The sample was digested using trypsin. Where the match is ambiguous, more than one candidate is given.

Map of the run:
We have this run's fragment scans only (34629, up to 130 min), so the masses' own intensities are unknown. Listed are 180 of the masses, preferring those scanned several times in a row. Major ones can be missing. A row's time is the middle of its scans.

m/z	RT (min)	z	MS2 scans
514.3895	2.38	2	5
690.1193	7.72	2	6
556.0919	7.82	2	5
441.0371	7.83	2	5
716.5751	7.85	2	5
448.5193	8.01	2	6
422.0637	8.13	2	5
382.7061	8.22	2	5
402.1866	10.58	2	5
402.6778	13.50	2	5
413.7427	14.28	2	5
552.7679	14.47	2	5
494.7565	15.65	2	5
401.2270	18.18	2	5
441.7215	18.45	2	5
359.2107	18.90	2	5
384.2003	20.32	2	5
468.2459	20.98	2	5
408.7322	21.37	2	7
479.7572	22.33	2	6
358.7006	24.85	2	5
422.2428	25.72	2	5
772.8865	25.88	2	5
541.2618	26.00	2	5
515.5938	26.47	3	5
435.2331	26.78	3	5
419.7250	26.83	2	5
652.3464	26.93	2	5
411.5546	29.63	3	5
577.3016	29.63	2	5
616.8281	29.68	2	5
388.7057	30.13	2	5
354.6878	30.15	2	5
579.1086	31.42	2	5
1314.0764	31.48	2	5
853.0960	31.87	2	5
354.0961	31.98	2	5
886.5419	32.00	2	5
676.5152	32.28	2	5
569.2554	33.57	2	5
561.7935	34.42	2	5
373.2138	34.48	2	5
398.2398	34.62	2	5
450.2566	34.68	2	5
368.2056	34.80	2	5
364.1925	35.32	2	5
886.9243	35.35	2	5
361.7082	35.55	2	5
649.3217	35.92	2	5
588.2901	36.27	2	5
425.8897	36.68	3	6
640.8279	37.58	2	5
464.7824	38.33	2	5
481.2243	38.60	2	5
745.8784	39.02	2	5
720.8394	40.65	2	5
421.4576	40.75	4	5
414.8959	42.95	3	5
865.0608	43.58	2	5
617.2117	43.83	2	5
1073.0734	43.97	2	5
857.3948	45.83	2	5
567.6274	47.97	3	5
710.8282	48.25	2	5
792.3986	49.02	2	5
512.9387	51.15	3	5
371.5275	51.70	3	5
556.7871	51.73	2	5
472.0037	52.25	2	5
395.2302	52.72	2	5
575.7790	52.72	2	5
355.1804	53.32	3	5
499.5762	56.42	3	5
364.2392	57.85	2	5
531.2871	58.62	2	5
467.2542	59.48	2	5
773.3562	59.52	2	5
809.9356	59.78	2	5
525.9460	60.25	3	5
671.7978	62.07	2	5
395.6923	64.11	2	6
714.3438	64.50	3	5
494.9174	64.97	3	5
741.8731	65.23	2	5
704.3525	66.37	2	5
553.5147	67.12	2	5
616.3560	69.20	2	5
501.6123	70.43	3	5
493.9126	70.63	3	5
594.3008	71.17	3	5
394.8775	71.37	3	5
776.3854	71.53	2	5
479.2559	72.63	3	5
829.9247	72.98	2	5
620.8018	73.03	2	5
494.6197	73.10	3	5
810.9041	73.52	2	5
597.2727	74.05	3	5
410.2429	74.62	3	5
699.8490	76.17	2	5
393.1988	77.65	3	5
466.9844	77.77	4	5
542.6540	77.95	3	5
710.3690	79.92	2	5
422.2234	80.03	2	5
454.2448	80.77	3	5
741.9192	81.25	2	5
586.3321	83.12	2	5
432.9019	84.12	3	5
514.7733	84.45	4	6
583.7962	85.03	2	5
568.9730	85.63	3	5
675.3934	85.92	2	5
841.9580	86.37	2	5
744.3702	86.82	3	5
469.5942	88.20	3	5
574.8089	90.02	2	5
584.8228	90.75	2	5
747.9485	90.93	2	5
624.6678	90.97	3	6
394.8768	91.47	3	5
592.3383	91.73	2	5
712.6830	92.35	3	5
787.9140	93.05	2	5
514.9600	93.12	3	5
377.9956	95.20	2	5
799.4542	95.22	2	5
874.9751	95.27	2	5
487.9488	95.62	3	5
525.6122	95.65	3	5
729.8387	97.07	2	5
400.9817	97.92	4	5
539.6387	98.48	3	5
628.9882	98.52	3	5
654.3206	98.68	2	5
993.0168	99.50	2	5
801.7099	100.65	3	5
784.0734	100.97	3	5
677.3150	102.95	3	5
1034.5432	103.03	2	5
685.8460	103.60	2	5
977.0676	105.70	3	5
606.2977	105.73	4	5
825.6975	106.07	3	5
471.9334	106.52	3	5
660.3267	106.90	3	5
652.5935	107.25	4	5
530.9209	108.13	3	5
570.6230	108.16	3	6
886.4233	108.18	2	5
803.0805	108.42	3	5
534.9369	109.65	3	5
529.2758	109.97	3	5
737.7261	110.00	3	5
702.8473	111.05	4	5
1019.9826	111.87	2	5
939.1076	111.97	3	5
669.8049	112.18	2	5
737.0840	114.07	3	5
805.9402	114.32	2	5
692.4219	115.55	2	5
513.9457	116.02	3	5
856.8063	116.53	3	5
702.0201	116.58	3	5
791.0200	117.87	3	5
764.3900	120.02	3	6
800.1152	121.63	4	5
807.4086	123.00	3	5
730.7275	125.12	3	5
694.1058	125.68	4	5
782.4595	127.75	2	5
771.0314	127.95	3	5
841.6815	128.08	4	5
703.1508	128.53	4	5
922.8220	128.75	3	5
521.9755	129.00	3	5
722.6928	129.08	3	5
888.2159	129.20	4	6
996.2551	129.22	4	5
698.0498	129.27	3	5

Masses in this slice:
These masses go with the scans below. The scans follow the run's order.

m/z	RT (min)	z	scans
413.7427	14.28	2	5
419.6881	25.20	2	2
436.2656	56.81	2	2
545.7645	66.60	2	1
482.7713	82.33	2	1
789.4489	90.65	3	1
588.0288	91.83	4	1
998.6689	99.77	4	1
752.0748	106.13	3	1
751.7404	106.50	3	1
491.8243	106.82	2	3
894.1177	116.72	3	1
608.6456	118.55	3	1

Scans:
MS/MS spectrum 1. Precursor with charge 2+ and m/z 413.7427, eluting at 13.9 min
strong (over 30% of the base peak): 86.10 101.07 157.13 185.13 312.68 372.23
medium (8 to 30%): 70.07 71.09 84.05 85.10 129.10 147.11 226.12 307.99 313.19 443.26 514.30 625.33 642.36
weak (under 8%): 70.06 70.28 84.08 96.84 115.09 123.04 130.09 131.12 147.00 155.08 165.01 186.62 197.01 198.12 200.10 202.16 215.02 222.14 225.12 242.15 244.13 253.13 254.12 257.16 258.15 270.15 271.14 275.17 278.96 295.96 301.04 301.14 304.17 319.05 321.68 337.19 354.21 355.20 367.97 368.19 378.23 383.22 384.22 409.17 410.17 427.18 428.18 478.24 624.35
Labelled peaks:
- 147.11: y1 +K
- 275.17: y2 +Q
- 372.23: y3 +P
- 443.26: y4 +A
- 222.14: y4 2+
- 514.30: y5 +A
- 642.36: y6 +Q
- 321.68: y6 2+
- 378.23: y7 2+ +L
- 185.13: b2 +AL
- 313.19: b3 +Q
- 384.22: b4 +A
- 129.10: y1-H2O
- 130.09: y1-NH3
- 257.16: y2-H2O
- 258.15: y2-NH3
- 354.21: y3-H2O
- 355.20: y3-NH3
- 625.33: y6-NH3
- 157.13: a2
- 198.12: internal PQ-CO
- 200.10: internal QA
- 226.12: internal PQ
- 242.15: internal LQ
- 271.14: internal QAA
- 368.19: internal QAAP
- 70.07: P immonium
- 84.05: Q-NH3 immonium
- 84.08: K-NH3 immonium
- 86.10: L/I immonium
- 101.07: Q immonium
Plausible peptides:
- ALQAAPQK, 99%

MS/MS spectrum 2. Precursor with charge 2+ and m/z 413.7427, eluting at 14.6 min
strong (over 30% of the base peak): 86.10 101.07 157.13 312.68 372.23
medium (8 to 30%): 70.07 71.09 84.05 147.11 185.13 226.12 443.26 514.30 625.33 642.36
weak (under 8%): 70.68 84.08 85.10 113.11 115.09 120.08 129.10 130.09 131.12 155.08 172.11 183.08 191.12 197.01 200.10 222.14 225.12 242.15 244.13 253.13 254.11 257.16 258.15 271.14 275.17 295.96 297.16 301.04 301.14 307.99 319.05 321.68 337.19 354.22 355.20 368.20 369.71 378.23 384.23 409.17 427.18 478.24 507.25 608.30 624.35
Same precursor as scan 1. Recurring here: that scan's y2, y3, y4, y4 2+, y5, y6, y6 2+ and y7 2+.
Labelled peaks:
- 147.11: y1 +K
- 275.17: y2 +Q
- 372.23: y3 +P
- 443.26: y4 +A
- 222.14: y4 2+
- 514.30: y5 +A
- 642.36: y6 +Q
- 321.68: y6 2+
- 378.23: y7 2+ +L
- 185.13: b2 +AL
- 384.23: b4 +QA
- 129.10: y1-H2O
- 130.09: y1-NH3
- 257.16: y2-H2O
- 258.15: y2-NH3
- 354.22: y3-H2O
- 355.20: y3-NH3
- 625.33: y6-NH3
- 369.71: y7-NH3 2+
- 157.13: a2
- 172.11: internal QA-CO
- 200.10: internal QA
- 226.12: internal PQ
- 242.15: internal LQ
- 271.14: internal QAA
- 297.16: internal APQ
- 368.20: internal QAAP
- 70.07: P immonium
- 84.05: Q-NH3 immonium
- 84.08: K-NH3 immonium
- 86.10: L/I immonium
- 101.07: Q immonium
Plausible peptides:
- ALQAAPQK, 99%

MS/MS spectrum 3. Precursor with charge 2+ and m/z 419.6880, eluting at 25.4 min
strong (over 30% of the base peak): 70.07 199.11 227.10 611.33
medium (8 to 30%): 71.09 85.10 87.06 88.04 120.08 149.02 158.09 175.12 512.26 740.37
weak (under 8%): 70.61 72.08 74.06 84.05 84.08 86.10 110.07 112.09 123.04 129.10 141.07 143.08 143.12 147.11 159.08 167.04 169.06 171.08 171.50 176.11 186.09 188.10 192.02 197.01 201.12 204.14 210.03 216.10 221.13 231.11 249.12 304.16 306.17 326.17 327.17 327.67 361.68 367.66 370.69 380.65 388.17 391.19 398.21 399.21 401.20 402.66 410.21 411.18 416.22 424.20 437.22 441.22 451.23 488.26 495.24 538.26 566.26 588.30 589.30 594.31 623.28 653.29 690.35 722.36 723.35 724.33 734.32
Labelled peaks:
- 175.12: y1 +R
- 304.16: y2 +E
- 391.19: y3 +S
- 538.26: y4 +F
- 653.29: y5 +D
- 724.33: y6 +A
- 186.09: b2 +NA
- 169.06: b2-NH3
- 87.06: a1
- 158.09: a2
- 84.05: E-H2O immonium
- 88.04: D immonium
- 112.09: R-NH3 immonium
- 120.08: F immonium
Plausible peptides:
- NADFSER, 90%

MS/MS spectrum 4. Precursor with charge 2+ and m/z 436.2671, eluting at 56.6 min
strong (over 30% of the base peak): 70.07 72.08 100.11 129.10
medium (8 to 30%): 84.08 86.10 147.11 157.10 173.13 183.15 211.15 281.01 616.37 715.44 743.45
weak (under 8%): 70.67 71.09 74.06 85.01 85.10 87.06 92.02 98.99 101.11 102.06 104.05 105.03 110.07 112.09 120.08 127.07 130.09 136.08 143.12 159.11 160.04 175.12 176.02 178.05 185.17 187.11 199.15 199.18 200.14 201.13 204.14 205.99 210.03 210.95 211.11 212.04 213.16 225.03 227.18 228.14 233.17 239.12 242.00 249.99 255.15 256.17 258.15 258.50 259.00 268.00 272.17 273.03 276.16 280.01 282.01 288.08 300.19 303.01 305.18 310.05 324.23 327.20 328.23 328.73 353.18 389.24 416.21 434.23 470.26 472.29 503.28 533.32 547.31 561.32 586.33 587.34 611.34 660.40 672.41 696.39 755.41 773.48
Labelled peaks:
- 147.11: y1 +K
- 276.16: y2 +E
- 389.24: y3 +I
- 503.28: y4 +N
- 616.37: y5 +L
- 715.44: y6 +V
- 157.10: b2 +GV
- 256.17: b3 +V
- 130.09: y1-NH3
- 258.15: y2-H2O
- 129.10: a2
- 327.20: internal VLN
- 470.26: internal LNIE
- 72.08: V immonium
- 84.08: K-NH3 immonium
- 86.10: L/I immonium
- 87.06: N immonium
- 101.11: K immonium
- 102.06: E immonium
Plausible peptides:
- GVVLNIEK, 99%

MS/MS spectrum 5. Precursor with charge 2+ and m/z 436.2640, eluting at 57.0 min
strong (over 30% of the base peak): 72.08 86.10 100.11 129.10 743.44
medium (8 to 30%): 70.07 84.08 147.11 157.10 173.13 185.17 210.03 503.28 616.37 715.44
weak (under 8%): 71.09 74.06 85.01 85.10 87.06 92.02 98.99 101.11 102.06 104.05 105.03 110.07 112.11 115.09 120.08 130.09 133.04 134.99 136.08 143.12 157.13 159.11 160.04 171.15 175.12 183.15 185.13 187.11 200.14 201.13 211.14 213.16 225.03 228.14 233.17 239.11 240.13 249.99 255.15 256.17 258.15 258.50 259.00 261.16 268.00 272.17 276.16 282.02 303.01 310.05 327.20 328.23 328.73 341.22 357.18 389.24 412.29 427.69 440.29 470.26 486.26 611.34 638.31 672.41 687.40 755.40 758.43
Same precursor as scan 4 and at about the same time. The peaks in common include that scan's b2, b3, y1, y2, y3, y4, y5 and y6.
Labelled peaks:
- 147.11: y1 +K
- 276.16: y2 +E
- 389.24: y3 +I
- 503.28: y4 +N
- 616.37: y5 +L
- 715.44: y6 +V
- 157.10: b2 +GV
- 256.17: b3 +V
- 130.09: y1-NH3
- 258.15: y2-H2O
- 486.26: y4-NH3
- 129.10: a2
- 185.17: internal VL-CO
- 200.14: internal LN-CO
- 213.16: internal VL
- 228.14: internal LN
- 327.20: internal VLN
- 341.22: internal LNI
- 357.18: internal NIE
- 440.29: internal VLNI
- 470.26: internal LNIE
- 72.08: V immonium
- 84.08: K-NH3 immonium
- 86.10: L/I immonium
- 87.06: N immonium
- 101.11: K immonium
- 102.06: E immonium
Plausible peptides:
- GVVLNIEK, 99%

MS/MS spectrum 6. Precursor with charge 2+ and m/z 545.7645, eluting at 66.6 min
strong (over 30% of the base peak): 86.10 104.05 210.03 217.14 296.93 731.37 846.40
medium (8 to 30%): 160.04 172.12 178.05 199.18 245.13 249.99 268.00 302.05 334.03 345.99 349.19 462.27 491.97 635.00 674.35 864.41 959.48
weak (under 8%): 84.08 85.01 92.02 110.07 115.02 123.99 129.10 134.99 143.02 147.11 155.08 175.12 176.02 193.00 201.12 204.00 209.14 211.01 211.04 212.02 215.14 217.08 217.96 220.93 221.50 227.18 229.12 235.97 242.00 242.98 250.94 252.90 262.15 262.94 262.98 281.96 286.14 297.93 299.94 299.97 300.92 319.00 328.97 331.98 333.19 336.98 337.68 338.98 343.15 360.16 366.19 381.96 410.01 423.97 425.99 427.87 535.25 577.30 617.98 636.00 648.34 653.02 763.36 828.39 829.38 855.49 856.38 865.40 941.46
Labelled peaks:
- 175.12: y1 +R
- 262.15: y2 +S
- 349.19: y3 +S
- 462.27: y4 +L
- 577.30: y5 +D
- 674.35: y6 +P
- 337.68: y6 2+
- 731.37: y7 +G
- 366.19: y7 2+
- 846.40: y8 +D
- 959.48: y9 +L
- 245.13: b2 +ML
- 360.16: b3 +D
- 829.38: b8
- 828.39: y8-H2O
- 217.14: a2
- 155.08: internal GP
- 201.12: internal LS
- 229.12: internal LD
- 286.14: internal LDG
- 86.10: L/I immonium
- 104.05: M immonium
Plausible peptides:
- MLDGPDLSSR, 99%

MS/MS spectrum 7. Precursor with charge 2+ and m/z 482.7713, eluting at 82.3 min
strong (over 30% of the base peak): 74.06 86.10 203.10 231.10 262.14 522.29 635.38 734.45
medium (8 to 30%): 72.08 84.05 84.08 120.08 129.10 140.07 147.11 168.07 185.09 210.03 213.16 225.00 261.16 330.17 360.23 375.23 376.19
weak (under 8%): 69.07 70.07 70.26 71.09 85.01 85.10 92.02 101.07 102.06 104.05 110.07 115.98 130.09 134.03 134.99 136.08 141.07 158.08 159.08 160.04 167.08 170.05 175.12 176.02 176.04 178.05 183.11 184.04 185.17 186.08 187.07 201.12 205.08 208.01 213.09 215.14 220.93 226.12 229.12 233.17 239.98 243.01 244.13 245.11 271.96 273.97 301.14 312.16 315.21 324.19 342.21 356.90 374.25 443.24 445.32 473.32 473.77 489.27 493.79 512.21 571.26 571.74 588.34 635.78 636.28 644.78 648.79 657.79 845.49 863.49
Labelled peaks:
- 147.11: y1 +K
- 262.14: y2 +D
- 375.23: y3 +L
- 522.29: y4 +F
- 635.38: y5 +L
- 734.45: y6 +V
- 863.49: y7 +E
- 231.10: b2 +TE
- 330.17: b3 +V
- 129.10: y1-H2O
- 130.09: y1-NH3
- 244.13: y2-H2O
- 245.11: y2-NH3
- 845.49: y7-H2O
- 213.09: b2-H2O
- 312.16: b3-H2O
- 74.06: a1
- 203.10: a2
- 473.77: p-H2O 2+
- 185.17: internal VL-CO
- 201.12: internal EV-CO
- 213.16: internal VL
- 229.12: internal EV
- 233.17: internal LF-CO
- 261.16: internal LF
- 324.19: internal EVL-H2O
- 342.21: internal EVL
- 360.23: internal VLF
- 374.25: internal LFL
- 376.19: internal FLD
- 473.32: internal VLFL
- 489.27: internal EVLF
- 72.08: V immonium
- 84.05: E-H2O immonium
- 84.08: K-NH3 immonium
- 86.10: L/I immonium
- 102.06: E immonium
- 120.08: F immonium
Plausible peptides:
- TEVLFLDK, 99%

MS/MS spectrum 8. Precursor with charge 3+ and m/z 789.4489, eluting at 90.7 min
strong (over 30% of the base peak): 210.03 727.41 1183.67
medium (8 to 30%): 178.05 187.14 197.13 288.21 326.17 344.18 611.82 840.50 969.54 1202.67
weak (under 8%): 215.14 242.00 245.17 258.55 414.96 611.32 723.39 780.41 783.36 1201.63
Labelled peaks: nothing assigned
Plausible peptides: no confident match

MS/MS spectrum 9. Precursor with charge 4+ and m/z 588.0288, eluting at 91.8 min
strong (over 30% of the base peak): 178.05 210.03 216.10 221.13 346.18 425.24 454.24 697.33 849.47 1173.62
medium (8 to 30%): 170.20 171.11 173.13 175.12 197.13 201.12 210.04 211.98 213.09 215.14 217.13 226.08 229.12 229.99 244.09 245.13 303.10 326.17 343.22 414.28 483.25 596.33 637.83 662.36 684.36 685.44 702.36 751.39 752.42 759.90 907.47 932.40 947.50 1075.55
Labelled peaks:
- 175.12: y1 +R
- 346.18: y3 +GN
- 483.25: y4 +H
- 596.33: y5 +L
- 752.42: y7 +GV
- 849.47: y8 +P
- 425.24: y8 2+
- 171.11: b2 +GL
- 216.10: internal AGS
Plausible peptides:
- GLDGIEHC(+57.02)ASMNAGSPGVLHGNR, 90%

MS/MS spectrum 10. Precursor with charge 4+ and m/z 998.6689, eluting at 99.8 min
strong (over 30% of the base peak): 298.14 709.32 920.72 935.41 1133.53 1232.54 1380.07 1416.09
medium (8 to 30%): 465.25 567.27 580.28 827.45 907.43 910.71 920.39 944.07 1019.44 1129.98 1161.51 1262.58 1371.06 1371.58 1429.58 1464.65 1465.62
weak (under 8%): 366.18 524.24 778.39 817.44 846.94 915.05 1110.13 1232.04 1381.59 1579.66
Labelled peaks: nothing assigned
Plausible peptides: unknown

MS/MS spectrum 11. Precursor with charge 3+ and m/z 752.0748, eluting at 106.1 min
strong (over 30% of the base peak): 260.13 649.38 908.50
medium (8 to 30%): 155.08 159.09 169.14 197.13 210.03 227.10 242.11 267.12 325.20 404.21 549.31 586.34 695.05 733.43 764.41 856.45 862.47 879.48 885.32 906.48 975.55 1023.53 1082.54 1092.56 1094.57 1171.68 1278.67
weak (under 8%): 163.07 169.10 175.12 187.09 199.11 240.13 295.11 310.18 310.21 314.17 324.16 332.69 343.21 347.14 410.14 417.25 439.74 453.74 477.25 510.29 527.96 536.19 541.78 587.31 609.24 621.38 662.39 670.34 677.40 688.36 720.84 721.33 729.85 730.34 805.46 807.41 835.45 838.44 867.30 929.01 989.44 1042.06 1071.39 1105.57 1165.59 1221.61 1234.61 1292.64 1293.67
Labelled peaks:
- 310.18: y2 +YK
- 549.31: y5 +PAA
- 662.39: y6 +I
- 733.43: y7 +A
- 862.47: y8 +E
- 975.55: y9 +I
- 1171.68: y11 +PV
- 586.34: y11 2+
- 587.31: b5
- 688.36: b6 +T
- 856.45: b8 +PA
- 477.25: b9 2+ +P
- 1082.54: b10 +E
- 541.78: b10 2+
- 1278.67: b12 +PV
- 199.11: b2-NH3
- 670.34: b6-H2O
- 838.44: b8-H2O
- 240.13: internal PAA
- 310.21: internal PVI
- 314.17: internal IEA
- 324.16: internal PEP
Plausible peptides:
- KSELETPAPEPVIEAIPAAYK as its M+1 isotope, 99%

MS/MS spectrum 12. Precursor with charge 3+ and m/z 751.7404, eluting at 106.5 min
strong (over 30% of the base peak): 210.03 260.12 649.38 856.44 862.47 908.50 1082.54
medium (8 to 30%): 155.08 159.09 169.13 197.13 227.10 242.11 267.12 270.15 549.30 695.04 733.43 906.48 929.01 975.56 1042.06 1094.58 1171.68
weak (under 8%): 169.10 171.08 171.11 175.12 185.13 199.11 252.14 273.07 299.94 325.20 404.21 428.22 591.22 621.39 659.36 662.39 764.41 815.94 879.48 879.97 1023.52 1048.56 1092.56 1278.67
Labelled peaks:
- 549.30: y5
- 662.39: y6 +I
- 733.43: y7 +A
- 862.47: y8 +E
- 975.56: y9 +I
- 1171.68: y11 +PV
- 856.44: b8
- 1082.54: b10 +PE
- 1278.67: b12 +PV
- 199.11: b2-NH3
- 252.14: internal TPA-H2O
- 270.15: internal TPA
Plausible peptides:
- KSELETPAPEPVIEAIPAAYK, 90%

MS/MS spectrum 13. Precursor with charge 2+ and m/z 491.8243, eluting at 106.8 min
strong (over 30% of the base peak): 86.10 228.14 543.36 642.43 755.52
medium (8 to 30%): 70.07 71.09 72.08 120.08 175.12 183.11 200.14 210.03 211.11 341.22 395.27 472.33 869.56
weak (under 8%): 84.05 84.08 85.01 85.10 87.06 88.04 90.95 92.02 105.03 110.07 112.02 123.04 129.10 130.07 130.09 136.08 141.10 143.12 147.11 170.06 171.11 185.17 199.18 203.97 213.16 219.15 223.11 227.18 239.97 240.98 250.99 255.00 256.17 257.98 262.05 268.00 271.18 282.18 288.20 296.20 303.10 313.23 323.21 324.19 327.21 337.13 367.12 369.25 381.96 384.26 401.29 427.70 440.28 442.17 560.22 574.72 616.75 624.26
Labelled peaks:
- 175.12: y1 +R
- 288.20: y2 +I
- 401.29: y3 +L
- 472.33: y4 +A
- 543.36: y5 +A
- 642.43: y6 +V
- 755.52: y7 +L
- 869.56: y8 +N
- 228.14: b2 +LN
- 341.22: b3 +L
- 271.18: y2-NH3
- 384.26: y3-NH3
- 211.11: b2-NH3
- 323.21: b3-H2O
- 324.19: b3-NH3
- 200.14: a2
- 313.23: a3
- 143.12: internal VA-CO
- 171.11: internal VA
- 185.17: internal LV-CO
- 199.18: internal LI-CO
- 213.16: internal LV
- 227.18: internal LI
- 256.17: internal AAL
- 327.21: internal NLV
- 369.25: internal AALI
- 72.08: V immonium
- 86.10: L/I immonium
- 87.06: N immonium
Plausible peptides:
- LNLVAALIR, 99%

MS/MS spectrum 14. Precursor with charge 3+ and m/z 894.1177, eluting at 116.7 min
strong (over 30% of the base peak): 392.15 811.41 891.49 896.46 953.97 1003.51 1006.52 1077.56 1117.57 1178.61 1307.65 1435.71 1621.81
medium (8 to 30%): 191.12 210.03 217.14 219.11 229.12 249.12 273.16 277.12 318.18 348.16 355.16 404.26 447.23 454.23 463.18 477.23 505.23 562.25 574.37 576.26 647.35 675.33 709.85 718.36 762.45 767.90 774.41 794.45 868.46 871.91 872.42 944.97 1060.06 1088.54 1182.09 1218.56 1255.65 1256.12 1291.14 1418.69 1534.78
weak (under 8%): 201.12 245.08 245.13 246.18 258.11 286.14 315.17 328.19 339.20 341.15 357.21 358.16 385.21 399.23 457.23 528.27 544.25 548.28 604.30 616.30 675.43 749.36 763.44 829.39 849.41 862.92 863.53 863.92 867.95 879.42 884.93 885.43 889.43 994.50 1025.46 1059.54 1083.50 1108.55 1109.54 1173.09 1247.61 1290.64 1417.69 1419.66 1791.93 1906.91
Labelled peaks:
- 404.26: y3 +TKR
- 574.37: y5 +GI
- 762.45: y7 +ST
- 891.49: y8 +E
- 1006.52: y9 +D
- 1077.56: y10 +A
- 1178.61: y11 +T
- 1307.65: y12 +E
- 1435.71: y13 +Q
- 718.36: y13 2+
- 1534.78: y14 +V
- 767.90: y14 2+
- 1621.81: y15 +S
- 811.41: y15 2+
- 867.95: y16 2+ +I
- 1791.93: y17 +G
- 896.46: y17 2+
- 953.97: y18 2+ +D
- 1003.51: y19 2+ +V
- 1060.06: y20 2+ +L
- 1117.57: y21 2+ +D
- 1182.09: y22 2+ +E
- 1291.14: y24 2+ +AF
- 318.18: b3 +VAF
- 447.23: b4 +E
- 562.25: b5 +D
- 774.41: b7 +LV
- 889.43: b8 +D
- 1059.54: b10 +GI
- 1417.69: y13-H2O
- 1418.69: y13-NH3
- 709.85: y13-NH3 2+
- 944.97: y18-H2O 2+
- 994.50: y19-H2O 2+
- 1108.55: y21-H2O 2+
- 1173.09: y22-H2O 2+
- 544.25: b5-H2O
- 191.12: internal AF-CO
- 201.12: internal IS
- 219.11: internal AF
- 229.12: internal DL
- 245.08: internal ED
- 249.12: internal FE-CO
- 258.11: internal QE
- 277.12: internal FE
- 286.14: internal DGI
- 315.17: internal SVQ
- 328.19: internal DLV
- 348.16: internal AFE
- 357.21: internal GISV
- 358.16: internal EDL
- 385.21: internal LVDG
- 392.15: internal FED
- 457.23: internal EDLV
- 463.18: internal AFED
- 505.23: internal FEDL
- 868.46: y16 2+ M+1
Plausible peptides:
- VAFEDLVDGISVQETADESTGITKR, 99%

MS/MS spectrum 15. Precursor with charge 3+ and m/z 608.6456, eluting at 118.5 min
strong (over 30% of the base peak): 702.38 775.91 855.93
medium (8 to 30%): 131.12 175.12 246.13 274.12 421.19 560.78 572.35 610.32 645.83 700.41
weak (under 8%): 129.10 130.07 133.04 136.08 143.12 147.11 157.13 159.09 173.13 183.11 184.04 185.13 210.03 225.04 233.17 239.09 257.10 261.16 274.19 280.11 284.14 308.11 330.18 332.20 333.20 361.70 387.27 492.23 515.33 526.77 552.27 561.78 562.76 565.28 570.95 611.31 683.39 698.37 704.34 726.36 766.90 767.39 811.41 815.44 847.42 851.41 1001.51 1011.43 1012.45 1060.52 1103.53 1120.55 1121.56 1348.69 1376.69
Labelled peaks: nothing assigned
Plausible peptides: no reliable match

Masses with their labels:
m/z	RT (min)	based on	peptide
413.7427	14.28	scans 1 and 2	ALQAAPQK
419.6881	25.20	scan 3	NADFSER
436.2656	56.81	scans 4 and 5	GVVLNIEK
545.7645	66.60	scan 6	MLDGPDLSSR
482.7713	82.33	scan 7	TEVLFLDK
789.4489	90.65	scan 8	unlabelled
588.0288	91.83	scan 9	GLDGIEHC(+57.02)ASMNAGSPGVLHGNR
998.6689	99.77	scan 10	unlabelled
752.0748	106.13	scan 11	KSELETPAPEPVIEAIPAAYK as its M+1 isotope
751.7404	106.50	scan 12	KSELETPAPEPVIEAIPAAYK
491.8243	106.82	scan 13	LNLVAALIR
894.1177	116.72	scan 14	VAFEDLVDGISVQETADESTGITKR
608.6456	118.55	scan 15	unlabelled